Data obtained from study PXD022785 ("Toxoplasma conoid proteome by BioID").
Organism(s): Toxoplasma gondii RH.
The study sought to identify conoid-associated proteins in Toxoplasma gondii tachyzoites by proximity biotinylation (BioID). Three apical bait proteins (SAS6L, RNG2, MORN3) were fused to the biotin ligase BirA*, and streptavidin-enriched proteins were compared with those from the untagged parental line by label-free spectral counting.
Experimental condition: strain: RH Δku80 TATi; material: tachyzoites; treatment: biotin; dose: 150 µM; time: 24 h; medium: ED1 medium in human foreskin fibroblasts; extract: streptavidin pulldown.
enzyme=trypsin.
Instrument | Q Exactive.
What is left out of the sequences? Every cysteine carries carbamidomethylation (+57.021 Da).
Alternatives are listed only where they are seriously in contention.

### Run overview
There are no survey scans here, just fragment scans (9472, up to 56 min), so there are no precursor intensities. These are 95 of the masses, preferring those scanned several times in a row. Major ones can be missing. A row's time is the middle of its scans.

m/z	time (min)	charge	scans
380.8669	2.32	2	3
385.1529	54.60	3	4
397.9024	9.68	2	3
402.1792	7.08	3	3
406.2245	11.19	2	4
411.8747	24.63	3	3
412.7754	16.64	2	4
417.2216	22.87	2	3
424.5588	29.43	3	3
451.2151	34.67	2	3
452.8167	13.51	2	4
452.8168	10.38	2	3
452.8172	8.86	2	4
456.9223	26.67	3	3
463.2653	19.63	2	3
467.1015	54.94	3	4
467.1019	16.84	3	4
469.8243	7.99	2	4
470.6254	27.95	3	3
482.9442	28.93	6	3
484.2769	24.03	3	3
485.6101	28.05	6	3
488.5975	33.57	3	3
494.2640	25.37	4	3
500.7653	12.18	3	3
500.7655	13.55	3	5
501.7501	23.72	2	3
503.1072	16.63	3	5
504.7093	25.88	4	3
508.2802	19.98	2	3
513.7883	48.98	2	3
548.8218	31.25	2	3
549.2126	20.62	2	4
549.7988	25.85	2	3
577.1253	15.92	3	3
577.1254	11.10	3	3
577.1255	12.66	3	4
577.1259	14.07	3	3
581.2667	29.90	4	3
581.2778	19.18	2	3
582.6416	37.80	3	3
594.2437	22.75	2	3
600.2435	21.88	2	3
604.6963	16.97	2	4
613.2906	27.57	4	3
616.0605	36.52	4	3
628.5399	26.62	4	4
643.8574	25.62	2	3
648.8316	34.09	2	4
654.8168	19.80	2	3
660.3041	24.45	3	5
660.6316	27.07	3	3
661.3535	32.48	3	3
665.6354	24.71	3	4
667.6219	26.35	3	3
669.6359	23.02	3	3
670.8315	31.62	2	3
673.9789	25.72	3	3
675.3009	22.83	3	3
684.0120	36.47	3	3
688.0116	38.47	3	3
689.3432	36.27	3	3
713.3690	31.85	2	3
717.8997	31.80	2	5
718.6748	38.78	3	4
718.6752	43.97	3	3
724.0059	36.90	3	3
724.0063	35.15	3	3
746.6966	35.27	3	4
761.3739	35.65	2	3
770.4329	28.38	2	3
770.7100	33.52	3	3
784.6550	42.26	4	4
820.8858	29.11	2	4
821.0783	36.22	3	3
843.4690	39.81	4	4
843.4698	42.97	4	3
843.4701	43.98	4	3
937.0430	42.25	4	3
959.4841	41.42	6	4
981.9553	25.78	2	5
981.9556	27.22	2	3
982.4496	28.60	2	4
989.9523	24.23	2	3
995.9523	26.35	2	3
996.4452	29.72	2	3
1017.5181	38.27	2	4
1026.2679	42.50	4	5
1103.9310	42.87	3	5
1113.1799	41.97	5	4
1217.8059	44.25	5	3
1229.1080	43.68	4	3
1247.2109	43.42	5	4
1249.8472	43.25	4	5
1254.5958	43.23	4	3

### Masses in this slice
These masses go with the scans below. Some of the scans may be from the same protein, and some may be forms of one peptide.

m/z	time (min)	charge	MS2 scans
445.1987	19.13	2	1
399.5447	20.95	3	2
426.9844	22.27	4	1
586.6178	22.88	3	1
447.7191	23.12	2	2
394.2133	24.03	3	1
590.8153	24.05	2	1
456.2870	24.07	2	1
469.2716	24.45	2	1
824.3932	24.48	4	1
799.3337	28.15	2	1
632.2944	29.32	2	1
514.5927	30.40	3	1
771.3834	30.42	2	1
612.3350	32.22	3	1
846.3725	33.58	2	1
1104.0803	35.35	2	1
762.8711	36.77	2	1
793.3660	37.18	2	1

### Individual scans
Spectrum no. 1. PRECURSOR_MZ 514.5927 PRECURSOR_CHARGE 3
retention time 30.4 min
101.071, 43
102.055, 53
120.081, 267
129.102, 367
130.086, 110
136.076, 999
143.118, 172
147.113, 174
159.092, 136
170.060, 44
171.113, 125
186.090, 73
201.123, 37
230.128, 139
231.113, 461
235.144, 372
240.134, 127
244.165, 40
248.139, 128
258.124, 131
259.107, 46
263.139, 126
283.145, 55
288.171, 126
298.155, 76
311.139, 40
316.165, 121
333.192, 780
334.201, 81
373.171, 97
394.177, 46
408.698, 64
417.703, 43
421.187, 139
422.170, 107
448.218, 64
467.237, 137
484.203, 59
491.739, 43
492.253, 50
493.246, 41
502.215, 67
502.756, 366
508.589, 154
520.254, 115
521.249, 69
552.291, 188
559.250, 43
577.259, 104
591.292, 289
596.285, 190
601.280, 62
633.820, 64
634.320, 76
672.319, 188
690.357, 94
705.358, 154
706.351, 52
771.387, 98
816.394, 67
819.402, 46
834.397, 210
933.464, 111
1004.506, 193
First choice: QFYVAVEKEDWK
Match probability: 99%
Annotation: 101.071 a1, 102.055 imm. E, 120.081 imm. F, 129.102 y1-18, 130.086 y1-17, 136.076 imm. Y, 143.118 int VA-28, 147.113 y1, 159.092 imm. W, 171.113 int VA, 235.144 int YV-28, 248.139 a2, 258.124 b2-18, 259.107 b2-17, 263.139 int YV, 283.145 int FY-28, 311.139 int FY, 316.165 y2-17, 333.192 y2, 373.171 int KED, 408.698 y6-18^2+, 417.703 y6^2+, 421.187 b3-18, 422.170 b3-17, 448.218 y3, 467.237 y7^2+, 502.215 int EKED, 502.756 y8^2+, 508.589 parent-18^3+, 520.254 b4-18, 552.291 y9^2+, 559.250 y4-18, 577.259 y4, 591.292 b5-18, 596.285 b10-18^2+, 633.820 y10^2+, 634.320 y10^2+ isotope, 690.357 b6-18, 705.358 y5, 771.387 parent^2+, 816.394 y6-18, 819.402 b7-18, 834.397 y6, 933.464 y7, 1004.506 y8

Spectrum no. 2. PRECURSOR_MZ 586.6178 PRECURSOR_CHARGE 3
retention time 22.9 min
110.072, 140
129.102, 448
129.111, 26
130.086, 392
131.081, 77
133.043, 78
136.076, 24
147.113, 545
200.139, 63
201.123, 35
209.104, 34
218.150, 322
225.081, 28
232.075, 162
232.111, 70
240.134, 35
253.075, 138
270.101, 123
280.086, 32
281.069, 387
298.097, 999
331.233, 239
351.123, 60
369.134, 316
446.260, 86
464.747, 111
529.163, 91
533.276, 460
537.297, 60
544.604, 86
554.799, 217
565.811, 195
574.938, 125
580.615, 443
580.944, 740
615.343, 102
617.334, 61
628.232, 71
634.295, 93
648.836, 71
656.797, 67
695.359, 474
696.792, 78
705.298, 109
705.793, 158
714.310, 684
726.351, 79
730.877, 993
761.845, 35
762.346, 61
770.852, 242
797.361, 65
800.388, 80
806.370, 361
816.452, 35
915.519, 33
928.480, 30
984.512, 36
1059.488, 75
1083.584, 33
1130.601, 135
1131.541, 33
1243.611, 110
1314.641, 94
First choice: CHACVGGTVVRDDIAK
Match probability: 99%
Annotation: 110.072 imm. H, 129.102 y1-18, 130.086 y1-17, 133.043 a1, 147.113 y1, 200.139 y2-18, 201.123 y2-17, 209.104 int HA, 218.150 y2, 232.075 int AC, 270.101 a2, 280.086 b2-18, 298.097 b2, 331.233 y3, 351.123 b3-18, 369.134 b3, 446.260 y4, 529.163 b4, 533.276 y15^3+, 537.297 y10^2+, 565.811 y11^2+, 580.615 parent-18^3+, 580.944 parent-17^3+, 615.343 y12^2+, 628.232 b5, 656.797 b12^2+, 695.359 y13^2+, 705.298 b13-18^2+, 705.793 b13-17^2+, 714.310 b13^2+, 730.877 y14^2+, 761.845 b14-18^2+, 762.346 b14-18^2+ isotope, 770.852 b14^2+, 797.361 b15-18^2+, 806.370 b15^2+, 816.452 y7, 915.519 y8

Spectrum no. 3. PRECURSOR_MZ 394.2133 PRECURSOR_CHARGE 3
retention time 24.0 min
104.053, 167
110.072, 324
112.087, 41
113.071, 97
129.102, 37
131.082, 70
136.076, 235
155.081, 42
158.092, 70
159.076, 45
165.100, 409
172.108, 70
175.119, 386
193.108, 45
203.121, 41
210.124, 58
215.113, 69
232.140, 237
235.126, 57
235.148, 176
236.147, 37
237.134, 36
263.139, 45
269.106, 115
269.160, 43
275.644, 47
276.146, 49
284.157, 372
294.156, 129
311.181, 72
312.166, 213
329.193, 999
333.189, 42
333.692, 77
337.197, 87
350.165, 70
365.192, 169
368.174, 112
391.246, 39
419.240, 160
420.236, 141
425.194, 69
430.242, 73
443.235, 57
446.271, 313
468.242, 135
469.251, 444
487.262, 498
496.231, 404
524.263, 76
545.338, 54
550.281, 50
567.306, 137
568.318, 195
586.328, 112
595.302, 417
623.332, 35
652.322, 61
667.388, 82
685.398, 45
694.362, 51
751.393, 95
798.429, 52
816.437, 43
First choice: AGVHMVVGTPGR
Match probability: 99%
Annotation: 104.053 imm. M, 110.072 imm. H, 112.087 imm. R-17, 131.082 int GT-28, 155.081 int PG, 158.092 y1-17, 159.076 int GT, 165.100 y3^2+, 175.119 y1, 210.124 b3-18, 215.113 y2-17, 232.140 y2, 235.126 y5-18^2+, 237.134 int VH, 269.106 int HM, 294.156 int GVH, 311.181 y3-18, 312.166 y3-17, 329.193 y3, 337.197 a4, 365.192 b4, 368.174 int VHM, 425.194 int GVHM, 430.242 y4, 468.242 a5, 469.251 y5-18, 487.262 y5, 496.231 b5, 567.306 a6, 568.318 y6-18, 586.328 y6, 595.302 b6, 667.388 y7-18, 685.398 y7, 751.393 b8, 798.429 y8-18, 816.437 y8

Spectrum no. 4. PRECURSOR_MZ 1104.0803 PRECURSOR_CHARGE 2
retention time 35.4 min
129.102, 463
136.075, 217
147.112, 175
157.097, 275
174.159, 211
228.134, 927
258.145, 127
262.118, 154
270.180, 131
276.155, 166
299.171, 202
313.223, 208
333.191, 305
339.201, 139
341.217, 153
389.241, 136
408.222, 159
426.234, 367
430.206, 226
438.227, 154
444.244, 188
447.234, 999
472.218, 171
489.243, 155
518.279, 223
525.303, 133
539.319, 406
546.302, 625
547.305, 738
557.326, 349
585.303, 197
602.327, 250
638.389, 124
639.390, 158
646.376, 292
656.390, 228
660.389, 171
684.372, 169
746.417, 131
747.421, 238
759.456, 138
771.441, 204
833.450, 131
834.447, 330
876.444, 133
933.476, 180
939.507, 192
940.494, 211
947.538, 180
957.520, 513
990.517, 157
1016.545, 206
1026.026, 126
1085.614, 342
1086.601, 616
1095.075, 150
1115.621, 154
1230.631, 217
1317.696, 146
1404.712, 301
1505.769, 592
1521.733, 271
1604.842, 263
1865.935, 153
First choice: GVAINFVTSSDVEQLKEIEK isolated at M+1
Match probability: 99%
Annotation: 129.102 a2, 147.112 y1, 157.097 b2, 228.134 b3, 258.145 y2-18, 276.155 y2, 299.171 int AIN, 313.223 a4, 341.217 b4, 389.241 y3, 438.227 b5-17, 518.279 y4, 585.303 b6-17, 602.327 b6, 646.376 y5, 684.372 b7-17, 759.456 y6, 876.444 y15^2+, 933.476 y16^2+, 1016.545 y8, 1095.075 parent-17^2+, 1115.621 y9, 1317.696 y11, 1404.712 y12, 1505.769 y13, 1604.842 y14, 1865.935 y16

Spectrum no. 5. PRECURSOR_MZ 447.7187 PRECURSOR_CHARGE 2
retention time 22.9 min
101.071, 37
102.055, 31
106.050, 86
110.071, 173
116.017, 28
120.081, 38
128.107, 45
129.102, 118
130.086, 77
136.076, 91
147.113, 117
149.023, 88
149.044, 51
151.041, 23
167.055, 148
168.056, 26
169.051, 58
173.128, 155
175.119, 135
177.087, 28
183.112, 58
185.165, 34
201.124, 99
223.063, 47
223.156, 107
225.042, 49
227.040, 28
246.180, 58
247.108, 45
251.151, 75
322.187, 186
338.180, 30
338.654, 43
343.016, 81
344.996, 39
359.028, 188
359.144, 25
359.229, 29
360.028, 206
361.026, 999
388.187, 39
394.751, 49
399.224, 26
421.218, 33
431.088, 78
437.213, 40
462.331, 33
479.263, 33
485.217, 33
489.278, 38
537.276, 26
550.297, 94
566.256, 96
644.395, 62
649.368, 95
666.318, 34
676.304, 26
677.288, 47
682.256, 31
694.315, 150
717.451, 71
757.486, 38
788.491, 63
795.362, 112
First choice: VTQEDFR
Match probability: 99%
Annotation: 101.071 imm. Q, 102.055 imm. E, 120.081 imm. F, 173.128 a2, 175.119 y1, 183.112 b2-18, 201.124 b2, 322.187 y2, 338.654 y5-18^2+, 437.213 y3, 566.256 y4, 676.304 y5-18, 677.288 y5-17, 694.315 y5, 795.362 y6

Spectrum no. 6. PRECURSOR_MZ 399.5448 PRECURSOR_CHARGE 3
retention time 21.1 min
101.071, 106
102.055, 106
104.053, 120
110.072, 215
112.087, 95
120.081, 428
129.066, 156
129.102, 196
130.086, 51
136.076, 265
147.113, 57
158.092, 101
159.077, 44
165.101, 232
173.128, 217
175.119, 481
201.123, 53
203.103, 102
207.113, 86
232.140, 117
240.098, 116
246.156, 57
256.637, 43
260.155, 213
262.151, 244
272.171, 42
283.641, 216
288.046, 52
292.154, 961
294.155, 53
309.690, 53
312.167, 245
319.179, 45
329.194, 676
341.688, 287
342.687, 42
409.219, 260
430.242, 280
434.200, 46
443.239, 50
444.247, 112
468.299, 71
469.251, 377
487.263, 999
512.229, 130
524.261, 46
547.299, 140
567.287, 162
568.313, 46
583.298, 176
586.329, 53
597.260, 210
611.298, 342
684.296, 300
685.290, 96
Compared with scan 3, this peptide measures about 15.99 Da heavier. Shared peaks include scan 3's y1, y2, y3, y3^2+, y4, y5 and y6. Moved by the same mass: scan 3's b5 to 512.229, b6 to 611.298.
First choice: AGVHM(ox)VVGTPGR
Match probability: 98%
Annotation: 101.071 a2, 104.053 imm. M, 110.072 imm. H, 112.087 imm. R-17, 129.066 b2, 158.092 y1-17, 159.077 int GT, 165.101 y3^2+, 175.119 y1, 207.113 y4-17^2+, 232.140 y2, 294.155 int GVH, 312.167 y3-17, 329.194 y3, 430.242 y4, 469.251 y5-18, 487.263 y5, 512.229 b5, 547.299 b6-64, 586.329 y6, 611.298 b6

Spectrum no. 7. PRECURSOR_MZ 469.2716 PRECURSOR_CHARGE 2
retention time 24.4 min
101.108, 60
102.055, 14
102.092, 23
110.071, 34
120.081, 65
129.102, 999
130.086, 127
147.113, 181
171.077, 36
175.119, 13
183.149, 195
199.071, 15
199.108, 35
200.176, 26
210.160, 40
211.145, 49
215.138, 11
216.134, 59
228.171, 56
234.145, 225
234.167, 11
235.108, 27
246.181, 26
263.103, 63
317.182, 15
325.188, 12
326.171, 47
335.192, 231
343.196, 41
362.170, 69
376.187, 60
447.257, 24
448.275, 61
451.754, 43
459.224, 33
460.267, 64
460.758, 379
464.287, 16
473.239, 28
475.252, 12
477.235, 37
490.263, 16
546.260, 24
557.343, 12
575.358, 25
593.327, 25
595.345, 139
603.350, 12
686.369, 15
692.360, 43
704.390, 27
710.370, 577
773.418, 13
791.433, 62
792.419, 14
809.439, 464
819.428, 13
First choice: KVDFLTSK
Match probability: 99%
Annotation: 101.108 a1, 120.081 imm. F, 129.102 y1-18, 130.086 y1-17, 147.113 y1, 200.176 a2, 210.160 b2-18, 211.145 b2-17, 215.138 int LT, 216.134 y2-18, 228.171 b2, 234.145 y2, 235.108 int DF-28, 263.103 int DF, 317.182 y3-18, 325.188 b3-18, 326.171 b3-17, 335.192 y3, 343.196 b3, 362.170 int VDF, 376.187 int DFL, 448.275 y4, 460.267 parent-18^2+, 460.758 parent-17^2+, 473.239 b4-17, 475.252 int VDFL, 477.235 int DFLT, 490.263 b4, 575.358 a5, 595.345 y5, 603.350 b5, 692.360 y6-18, 704.390 b6, 710.370 y6, 773.418 b7-18, 791.433 b7, 792.419 y7-17, 809.439 y7

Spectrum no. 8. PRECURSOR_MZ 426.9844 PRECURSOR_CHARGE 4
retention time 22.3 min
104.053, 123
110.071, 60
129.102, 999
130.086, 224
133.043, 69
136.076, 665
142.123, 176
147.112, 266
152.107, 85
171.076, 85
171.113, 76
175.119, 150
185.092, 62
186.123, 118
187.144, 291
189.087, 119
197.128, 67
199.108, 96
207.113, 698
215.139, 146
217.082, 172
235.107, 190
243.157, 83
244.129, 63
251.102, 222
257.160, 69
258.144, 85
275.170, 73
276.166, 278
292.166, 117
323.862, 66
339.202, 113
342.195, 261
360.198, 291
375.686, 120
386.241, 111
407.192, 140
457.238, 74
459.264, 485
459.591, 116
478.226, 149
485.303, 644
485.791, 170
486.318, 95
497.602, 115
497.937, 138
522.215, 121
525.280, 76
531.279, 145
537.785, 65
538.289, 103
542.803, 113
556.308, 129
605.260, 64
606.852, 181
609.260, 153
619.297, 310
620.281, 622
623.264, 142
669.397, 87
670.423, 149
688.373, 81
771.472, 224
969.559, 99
First choice: LTDYKDPTTGKPLQK
Match probability: 99%
Annotation: 129.102 y1-18, 130.086 y1-17, 136.076 imm. Y, 147.112 y1, 187.144 a2, 197.128 b2-18, 215.139 b2, 243.157 y4^2+, 257.160 y2-18, 258.144 y2-17, 275.170 y2, 323.862 y9^3+, 339.202 int PLQ, 386.241 y7^2+, 407.192 int DYK, 459.264 y12^3+, 485.303 y4, 497.602 y13^3+, 497.937 y13^3+ isotope, 522.215 int DYKD, 531.279 y14^3+, 542.803 y10^2+, 606.852 y11^2+, 670.423 y6, 688.373 y12^2+, 771.472 y7, 969.559 y9

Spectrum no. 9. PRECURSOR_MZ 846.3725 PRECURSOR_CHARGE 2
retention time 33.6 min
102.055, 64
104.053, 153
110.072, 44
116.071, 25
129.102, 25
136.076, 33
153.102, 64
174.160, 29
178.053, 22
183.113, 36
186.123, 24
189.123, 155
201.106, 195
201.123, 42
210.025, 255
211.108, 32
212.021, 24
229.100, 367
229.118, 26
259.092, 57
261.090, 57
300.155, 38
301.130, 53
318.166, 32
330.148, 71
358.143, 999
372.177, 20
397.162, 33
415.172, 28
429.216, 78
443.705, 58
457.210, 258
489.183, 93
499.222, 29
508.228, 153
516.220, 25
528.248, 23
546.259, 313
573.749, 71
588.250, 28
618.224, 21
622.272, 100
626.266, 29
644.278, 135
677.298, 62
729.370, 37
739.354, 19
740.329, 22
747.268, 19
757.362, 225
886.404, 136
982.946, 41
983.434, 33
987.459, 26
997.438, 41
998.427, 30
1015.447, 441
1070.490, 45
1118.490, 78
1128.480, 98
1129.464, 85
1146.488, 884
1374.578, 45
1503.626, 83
First choice: HYNTQIEEMPMEVA
Match probability: 99%
Annotation: 102.055 imm. E, 104.053 imm. M, 110.072 imm. H, 136.076 imm. Y, 189.123 y2, 201.106 int MP-28, 201.123 int EV-28, 211.108 int EV-18, 229.100 int MP, 229.118 int EV, 259.092 int EE, 261.090 int EM, 300.155 y3-18, 301.130 b2, 318.166 y3, 358.143 int EMP, 372.177 int IEE, 397.162 b3-18, 415.172 b3, 443.705 b7^2+, 457.210 int PMEV, 489.183 int EMPM, 499.222 b8-18^2+, 508.228 b8^2+, 516.220 b4, 528.248 y5-18, 546.259 y5, 573.749 b9^2+, 622.272 b10^2+, 626.266 b5-18, 644.278 b5, 677.298 y6, 729.370 a6, 739.354 b6-18, 740.329 b6-17, 757.362 b6, 886.404 b7, 997.438 b8-18, 998.427 b8-17, 1015.447 b8, 1118.490 a9, 1128.480 b9-18, 1129.464 b9-17, 1146.488 b9, 1374.578 b11, 1503.626 b12

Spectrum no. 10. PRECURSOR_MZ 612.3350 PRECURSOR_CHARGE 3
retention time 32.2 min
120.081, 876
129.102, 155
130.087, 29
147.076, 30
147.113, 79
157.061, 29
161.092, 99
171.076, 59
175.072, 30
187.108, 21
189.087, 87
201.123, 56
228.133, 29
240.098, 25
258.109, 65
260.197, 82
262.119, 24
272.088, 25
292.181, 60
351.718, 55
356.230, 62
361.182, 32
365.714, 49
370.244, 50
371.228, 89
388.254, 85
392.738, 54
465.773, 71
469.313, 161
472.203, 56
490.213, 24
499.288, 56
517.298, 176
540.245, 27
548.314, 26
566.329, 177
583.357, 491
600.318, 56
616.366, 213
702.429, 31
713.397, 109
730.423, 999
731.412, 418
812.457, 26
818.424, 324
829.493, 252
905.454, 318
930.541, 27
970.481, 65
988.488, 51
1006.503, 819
First choice: KGVAINFVTSSDVEQLK
Match probability: 99%
Annotation: 120.081 imm. F, 129.102 y1-18, 130.087 y1-17, 147.076 int SS-28, 147.113 y1, 157.061 int SS-18, 161.092 int TS-28, 171.076 int TS-18, 175.072 int SS, 189.087 int TS, 201.123 int VT, 228.133 int IN, 240.098 int EQ-18, 258.109 int EQ, 260.197 y2, 262.119 int NF, 292.181 b6^2+, 356.230 b4, 365.714 b7^2+, 370.244 y3-18, 371.228 y3-17, 388.254 y3, 465.773 b9^2+, 469.313 b5, 472.203 int DVEQ, 499.288 y4-18, 517.298 y4, 566.329 b6-17, 583.357 b6, 616.366 y5, 702.429 a7, 713.397 b7-17, 730.423 b7, 818.424 y7, 829.493 b8, 905.454 y8, 930.541 b9, 988.488 y9-18, 1006.503 y9

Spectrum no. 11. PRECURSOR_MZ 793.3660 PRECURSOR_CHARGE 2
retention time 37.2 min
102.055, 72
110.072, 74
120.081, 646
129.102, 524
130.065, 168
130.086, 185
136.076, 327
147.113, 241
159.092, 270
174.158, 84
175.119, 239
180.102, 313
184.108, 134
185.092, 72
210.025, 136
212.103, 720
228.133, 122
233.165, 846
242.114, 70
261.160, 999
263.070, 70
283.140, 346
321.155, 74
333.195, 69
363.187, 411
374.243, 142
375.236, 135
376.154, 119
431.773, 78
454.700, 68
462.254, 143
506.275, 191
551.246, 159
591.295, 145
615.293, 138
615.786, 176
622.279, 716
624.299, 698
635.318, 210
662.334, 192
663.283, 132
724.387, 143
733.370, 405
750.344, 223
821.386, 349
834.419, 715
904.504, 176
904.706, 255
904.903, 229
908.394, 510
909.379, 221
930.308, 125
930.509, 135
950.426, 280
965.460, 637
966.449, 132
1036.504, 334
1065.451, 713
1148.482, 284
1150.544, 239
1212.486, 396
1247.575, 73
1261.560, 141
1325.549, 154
First choice: LFIM(ox)DEADEMLSR
Match probability: 99%
Annotation: 102.055 imm. E, 120.081 imm. F, 175.119 y1, 233.165 a2, 261.160 b2, 374.243 b3, 375.236 y3, 376.154 int IM(ox)D, 506.275 y4, 635.318 y5, 663.283 y11^2+, 750.344 y6, 821.386 y7, 950.426 y8, 1065.451 y9, 1148.482 y10-64, 1212.486 y10

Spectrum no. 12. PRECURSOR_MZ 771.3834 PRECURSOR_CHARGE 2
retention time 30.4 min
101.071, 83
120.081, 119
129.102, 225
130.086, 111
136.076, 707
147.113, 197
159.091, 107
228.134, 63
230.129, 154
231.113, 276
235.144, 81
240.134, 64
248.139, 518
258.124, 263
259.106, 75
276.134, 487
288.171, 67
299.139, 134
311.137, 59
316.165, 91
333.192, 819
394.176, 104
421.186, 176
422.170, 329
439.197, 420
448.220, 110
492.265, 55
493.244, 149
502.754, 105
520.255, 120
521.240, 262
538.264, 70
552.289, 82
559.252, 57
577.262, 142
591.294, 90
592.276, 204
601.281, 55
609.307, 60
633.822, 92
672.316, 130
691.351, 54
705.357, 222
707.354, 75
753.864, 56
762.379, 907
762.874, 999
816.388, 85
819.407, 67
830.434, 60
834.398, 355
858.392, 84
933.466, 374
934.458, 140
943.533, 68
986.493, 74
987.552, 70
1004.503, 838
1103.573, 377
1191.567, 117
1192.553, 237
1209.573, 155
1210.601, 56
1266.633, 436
The same neutral mass as scan 1, in a different charge state and at about the same time. The peaks in common include that scan's y4, y5, y6, y7, y8, y8^2+, y9^2+ and y10^2+.
First choice: QFYVAVEKEDWK
Match probability: 99%
Annotation: 101.071 a1, 120.081 imm. F, 129.102 y1-18, 130.086 y1-17, 136.076 imm. Y, 147.113 y1, 159.091 imm. W, 248.139 a2, 258.124 b2-18, 259.106 b2-17, 276.134 b2, 311.137 int FY, 316.165 y2-17, 333.192 y2, 421.186 b3-18, 422.170 b3-17, 439.197 b3, 448.220 y3, 502.754 y8^2+, 520.255 b4-18, 521.240 b4-17, 538.264 b4, 552.289 y9^2+, 559.252 y4-18, 577.262 y4, 591.294 b5-18, 592.276 b5-17, 609.307 b5, 633.822 y10^2+, 691.351 b6-17, 705.357 y5, 707.354 y11^2+, 762.379 parent-18^2+, 762.874 parent-17^2+, 816.388 y6-18, 819.407 b7-18, 834.398 y6, 933.466 y7, 986.493 y8-18, 1004.503 y8, 1103.573 y9, 1191.567 b10-18, 1192.553 b10-17, 1209.573 b10, 1266.633 y10

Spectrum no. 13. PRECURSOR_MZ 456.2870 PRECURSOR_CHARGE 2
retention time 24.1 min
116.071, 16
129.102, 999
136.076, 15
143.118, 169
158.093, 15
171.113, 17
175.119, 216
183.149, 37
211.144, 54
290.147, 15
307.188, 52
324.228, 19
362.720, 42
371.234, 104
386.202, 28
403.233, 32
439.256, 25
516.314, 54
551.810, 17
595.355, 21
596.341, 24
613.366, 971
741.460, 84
First choice: GIKPILDR
Match probability: 99%
Annotation: 143.118 a2, 158.093 y1-17, 171.113 b2, 175.119 y1, 183.149 int PI-28, 211.144 int PI, 290.147 y2, 307.188 y5^2+, 324.228 int PIL, 362.720 y6-17^2+, 371.234 y6^2+, 386.202 y3-17, 403.233 y3, 439.256 int PILD, 516.314 y4, 595.355 y5-18, 596.341 y5-17, 613.366 y5, 741.460 y6

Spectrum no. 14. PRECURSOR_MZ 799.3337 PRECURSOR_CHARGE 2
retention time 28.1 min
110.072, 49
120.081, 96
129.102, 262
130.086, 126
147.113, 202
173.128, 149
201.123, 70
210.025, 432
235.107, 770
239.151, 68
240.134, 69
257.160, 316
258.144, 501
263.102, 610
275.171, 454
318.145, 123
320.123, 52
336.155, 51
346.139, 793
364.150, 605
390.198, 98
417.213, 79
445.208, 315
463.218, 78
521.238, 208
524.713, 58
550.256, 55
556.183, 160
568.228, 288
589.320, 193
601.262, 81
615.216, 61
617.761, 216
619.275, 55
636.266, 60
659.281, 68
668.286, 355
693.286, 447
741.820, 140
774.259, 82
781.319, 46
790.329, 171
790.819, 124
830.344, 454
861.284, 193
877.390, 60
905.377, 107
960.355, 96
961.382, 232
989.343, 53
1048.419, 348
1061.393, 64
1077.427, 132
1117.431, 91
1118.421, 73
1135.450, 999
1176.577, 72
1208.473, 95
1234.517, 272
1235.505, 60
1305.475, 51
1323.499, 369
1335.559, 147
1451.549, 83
First choice: DFTVSSMHGDMDQK
Match probability: 99%
Annotation: 110.072 imm. H, 120.081 imm. F, 129.102 y1-18, 130.086 y1-17, 147.113 y1, 173.128 int TV-28, 201.123 int TV, 235.107 a2, 257.160 y2-18, 258.144 y2-17, 263.102 b2, 275.171 y2, 336.155 a3, 346.139 b3-18, 364.150 b3, 390.198 y3, 445.208 b4-18, 463.218 b4, 521.238 y4, 524.713 y9^2+, 550.256 b5, 568.228 y10^2+, 617.761 y11^2+, 619.275 b6-18, 636.266 y5, 659.281 y12-18^2+, 668.286 y12^2+, 693.286 y6, 741.820 y13^2+, 790.329 parent-18^2+, 790.819 parent-17^2+, 830.344 y7, 877.390 a8, 905.377 b8, 961.382 y8, 1048.419 y9, 1077.427 b10, 1117.431 y10-18, 1118.421 y10-17, 1135.450 y10, 1208.473 b11, 1234.517 y11, 1305.475 b12-18, 1323.499 b12, 1335.559 y12, 1451.549 b13

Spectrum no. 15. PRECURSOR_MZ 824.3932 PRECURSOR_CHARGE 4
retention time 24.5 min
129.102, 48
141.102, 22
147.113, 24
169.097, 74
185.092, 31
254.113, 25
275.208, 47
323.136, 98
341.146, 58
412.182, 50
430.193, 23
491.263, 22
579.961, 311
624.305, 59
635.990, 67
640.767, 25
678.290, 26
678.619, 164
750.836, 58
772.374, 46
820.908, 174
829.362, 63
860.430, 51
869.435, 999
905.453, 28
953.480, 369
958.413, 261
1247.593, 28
First choice: DADKAEQAEPSSSAPAPPPQAPVASSASEEDKK isolated at M+2
Match probability: 90%
Annotation: 129.102 y1-18, 141.102 int AP-28, 147.113 y1, 169.097 int AP, 185.092 int PS, 275.208 y2, 412.182 b4-18, 430.193 b4, 491.263 int PPPQA, 579.961 y17^3+, 624.305 y12^2+, 635.990 y19^3+, 772.374 y15^2+, 820.908 y16^2+, 829.362 b8, 860.430 y17-18^2+, 869.435 y17^2+, 953.480 y19^2+, 958.413 b9

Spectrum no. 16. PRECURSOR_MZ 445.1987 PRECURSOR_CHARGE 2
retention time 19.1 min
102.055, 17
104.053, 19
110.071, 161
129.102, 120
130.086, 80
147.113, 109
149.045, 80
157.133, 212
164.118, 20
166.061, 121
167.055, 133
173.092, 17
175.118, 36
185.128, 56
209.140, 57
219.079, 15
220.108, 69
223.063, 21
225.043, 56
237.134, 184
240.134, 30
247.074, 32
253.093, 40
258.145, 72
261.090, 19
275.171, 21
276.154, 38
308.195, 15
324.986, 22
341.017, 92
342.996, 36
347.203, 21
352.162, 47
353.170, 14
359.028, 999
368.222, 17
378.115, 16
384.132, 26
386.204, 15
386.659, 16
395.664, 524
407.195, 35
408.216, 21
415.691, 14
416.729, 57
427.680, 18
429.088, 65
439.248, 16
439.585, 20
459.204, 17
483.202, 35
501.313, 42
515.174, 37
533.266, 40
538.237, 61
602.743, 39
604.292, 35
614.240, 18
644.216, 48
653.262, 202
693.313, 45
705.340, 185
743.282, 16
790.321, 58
First choice: VHDMMEK
Match probability: 99%
Annotation: 102.055 imm. E, 104.053 imm. M, 110.071 imm. H, 129.102 y1-18, 130.086 y1-17, 147.113 y1, 209.140 a2, 237.134 b2, 258.145 y2-18, 276.154 y2, 352.162 b3, 378.115 int DMM, 384.132 int HDM, 386.659 y6-18^2+, 395.664 y6^2+, 407.195 y3, 483.202 b4, 515.174 int HDMM, 538.237 y4, 614.240 b5, 653.262 y5, 743.282 b6, 790.321 y6

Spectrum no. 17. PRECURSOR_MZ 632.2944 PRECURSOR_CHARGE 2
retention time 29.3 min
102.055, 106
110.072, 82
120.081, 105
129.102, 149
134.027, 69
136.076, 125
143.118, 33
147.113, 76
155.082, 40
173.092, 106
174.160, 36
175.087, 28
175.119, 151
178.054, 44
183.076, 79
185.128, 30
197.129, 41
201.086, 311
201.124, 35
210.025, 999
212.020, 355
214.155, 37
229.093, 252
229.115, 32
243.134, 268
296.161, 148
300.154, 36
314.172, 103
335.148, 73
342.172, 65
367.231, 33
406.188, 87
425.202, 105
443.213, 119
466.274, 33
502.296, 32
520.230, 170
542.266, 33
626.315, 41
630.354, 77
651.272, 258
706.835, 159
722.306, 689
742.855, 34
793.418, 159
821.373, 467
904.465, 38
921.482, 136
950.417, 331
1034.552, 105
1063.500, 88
First choice: EALEVAMNACR
Match probability: 99%
Annotation: 102.055 a1, 173.092 a2, 175.119 y1, 183.076 b2-18, 185.128 int AL, 201.086 b2, 243.134 int LE, 296.161 b3-18, 300.154 int EVA, 314.172 b3, 335.148 y2, 406.188 y3, 425.202 b4-18, 443.213 b4, 520.230 y4, 651.272 y5, 722.306 y6, 821.373 y7, 950.417 y8, 1063.500 y9

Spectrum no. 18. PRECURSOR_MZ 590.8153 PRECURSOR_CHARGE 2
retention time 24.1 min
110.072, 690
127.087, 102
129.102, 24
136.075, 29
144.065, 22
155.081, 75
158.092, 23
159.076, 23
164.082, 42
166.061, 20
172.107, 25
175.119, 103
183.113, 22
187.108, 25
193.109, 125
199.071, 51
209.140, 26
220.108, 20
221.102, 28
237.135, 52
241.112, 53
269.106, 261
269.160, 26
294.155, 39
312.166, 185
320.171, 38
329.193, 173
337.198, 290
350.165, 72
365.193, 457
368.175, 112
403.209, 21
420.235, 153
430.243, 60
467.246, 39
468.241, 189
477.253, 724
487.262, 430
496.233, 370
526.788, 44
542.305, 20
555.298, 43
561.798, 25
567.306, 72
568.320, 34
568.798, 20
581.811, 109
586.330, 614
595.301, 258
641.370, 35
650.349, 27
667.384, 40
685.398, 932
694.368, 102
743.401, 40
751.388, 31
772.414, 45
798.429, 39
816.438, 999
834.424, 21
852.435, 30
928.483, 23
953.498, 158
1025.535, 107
The same neutral mass as scan 3, at another charge and at about the same time. Recurring here: scan 3's b8, y1, y3, y4, y5, y6, y7 and y8.
First choice: AGVHMVVGTPGR
Match probability: 99%
Annotation: 110.072 imm. H, 127.087 int PG-28, 155.081 int PG, 158.092 y1-17, 159.076 int GT, 175.119 y1, 209.140 int VH-28, 237.135 int VH, 241.112 int HM-28, 269.106 int HM, 294.155 int GVH, 312.166 y3-17, 329.193 y3, 337.198 a4, 365.193 b4, 368.175 int VHM, 430.243 y4, 467.246 int VHMV, 468.241 a5, 477.253 y9^2+, 487.262 y5, 496.233 b5, 526.788 y10^2+, 555.298 y11^2+, 567.306 a6, 568.320 y6-18, 581.811 parent-18^2+, 586.330 y6, 595.301 b6, 667.384 y7-18, 685.398 y7, 694.368 b7, 751.388 b8, 798.429 y8-18, 816.438 y8, 834.424 b9-18, 852.435 b9, 953.498 y9

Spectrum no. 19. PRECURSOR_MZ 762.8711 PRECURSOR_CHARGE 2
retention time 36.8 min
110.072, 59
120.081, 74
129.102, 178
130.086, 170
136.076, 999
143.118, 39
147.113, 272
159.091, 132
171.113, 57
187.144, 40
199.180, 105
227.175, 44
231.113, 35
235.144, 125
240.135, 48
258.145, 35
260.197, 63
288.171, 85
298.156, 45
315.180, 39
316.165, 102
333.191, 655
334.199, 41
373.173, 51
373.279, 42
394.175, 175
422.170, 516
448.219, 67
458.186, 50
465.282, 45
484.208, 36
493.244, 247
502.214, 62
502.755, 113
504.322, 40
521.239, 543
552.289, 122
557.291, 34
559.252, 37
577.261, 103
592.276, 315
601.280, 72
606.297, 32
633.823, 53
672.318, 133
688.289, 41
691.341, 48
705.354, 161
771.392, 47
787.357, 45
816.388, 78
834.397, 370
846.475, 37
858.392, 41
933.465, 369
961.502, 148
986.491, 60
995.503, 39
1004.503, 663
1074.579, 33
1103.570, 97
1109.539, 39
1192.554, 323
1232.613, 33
Compared with scan 12, the neutral mass is about 17.02 Da lighter. The peaks in common include that scan's y5, y6, y7, y8, y8^2+, y9, y9^2+ and y10^2+. Moved by the same mass: that scan's b3 to 422.170, b4 to 521.239, b5 to 592.276, b10 to 1192.554.
First choice: (pyro)-QFYVAVEKEDWK
Match probability: 99%
Annotation: 120.081 imm. F, 129.102 y1-18, 130.086 y1-17, 136.076 imm. Y, 143.118 int VA-28, 147.113 y1, 159.091 imm. W, 171.113 int VA, 231.113 a2, 240.135 int EK-18, 258.145 int EK, 315.180 y2-18, 316.165 y2-17, 333.191 y2, 373.173 int KED, 394.175 a3, 422.170 b3, 448.219 y3, 493.244 a4, 502.214 int EKED, 502.755 y8^2+, 521.239 b4, 552.289 y9^2+, 559.252 y4-18, 577.261 y4, 592.276 b5, 633.823 y10^2+, 691.341 b6, 705.354 y5, 816.388 y6-18, 834.397 y6, 933.465 y7, 986.491 y8-18, 1004.503 y8, 1103.570 y9, 1192.554 b10

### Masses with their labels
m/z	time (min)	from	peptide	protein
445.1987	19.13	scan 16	VHDMMEK	RNA helicase (A0A0F7VFL4)
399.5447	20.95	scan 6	AGVHM(ox)VVGTPGR	RNA helicase (A0A0F7VFL4)
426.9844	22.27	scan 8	LTDYKDPTTGKPLQK	methionine--tRNA ligase (B9QDZ9)
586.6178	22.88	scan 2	CHACVGGTVVRDDIAK	RNA helicase (A0A0F7VFL4)
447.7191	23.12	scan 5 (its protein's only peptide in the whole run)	VTQEDFR	Uncharacterized protein (B9QLU5) (rests on one peptide)
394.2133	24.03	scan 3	AGVHMVVGTPGR	RNA helicase (A0A0F7VFL4)
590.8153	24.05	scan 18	AGVHMVVGTPGR	RNA helicase (A0A0F7VFL4)
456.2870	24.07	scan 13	GIKPILDR	RNA helicase (A0A0F7VFL4)
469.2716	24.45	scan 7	KVDFLTSK	RNA helicase (A0A0F7VFL4)
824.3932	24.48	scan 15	DADKAEQAEPSSSAPAPPPQAPVASSASEEDKK isolated at M+2	methionine--tRNA ligase (B9QDZ9)
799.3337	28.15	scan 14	DFTVSSMHGDMDQK	RNA helicase (A0A0F7VFL4)
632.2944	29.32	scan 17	EALEVAMNACR	methionine--tRNA ligase (B9QDZ9)
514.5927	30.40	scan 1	QFYVAVEKEDWK	RNA helicase (A0A0F7VFL4)
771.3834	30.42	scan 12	QFYVAVEKEDWK	RNA helicase (A0A0F7VFL4)
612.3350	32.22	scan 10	KGVAINFVTSSDVEQLK	RNA helicase (A0A0F7VFL4)
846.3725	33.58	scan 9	HYNTQIEEMPMEVA	RNA helicase (A0A0F7VFL4)
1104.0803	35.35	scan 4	GVAINFVTSSDVEQLKEIEK isolated at M+1	RNA helicase (A0A0F7VFL4)
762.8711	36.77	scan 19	(pyro)-QFYVAVEKEDWK	RNA helicase (A0A0F7VFL4)
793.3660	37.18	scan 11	LFIM(ox)DEADEMLSR	RNA helicase (A0A0F7VFL4)

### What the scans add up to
- Scans 1, 2, 3, 4, 6, 7, 9, 10, 11, 12, 13, 14, 16, 18 and 19: 11 peptides of RNA helicase (BN1205_001330, A0A0F7VFL4). These scans cover residues 69-76, 138-153, 156-174, 184-196, 254-265, 290-297, 302-315 and 375-409 of its 412 residues.
- Scans 8, 15 and 17: 3 peptides of methionine--tRNA ligase (BN1205_083160, B9QDZ9). These scans cover residues 51-83, 414-428 and 677-687 of its 976 residues.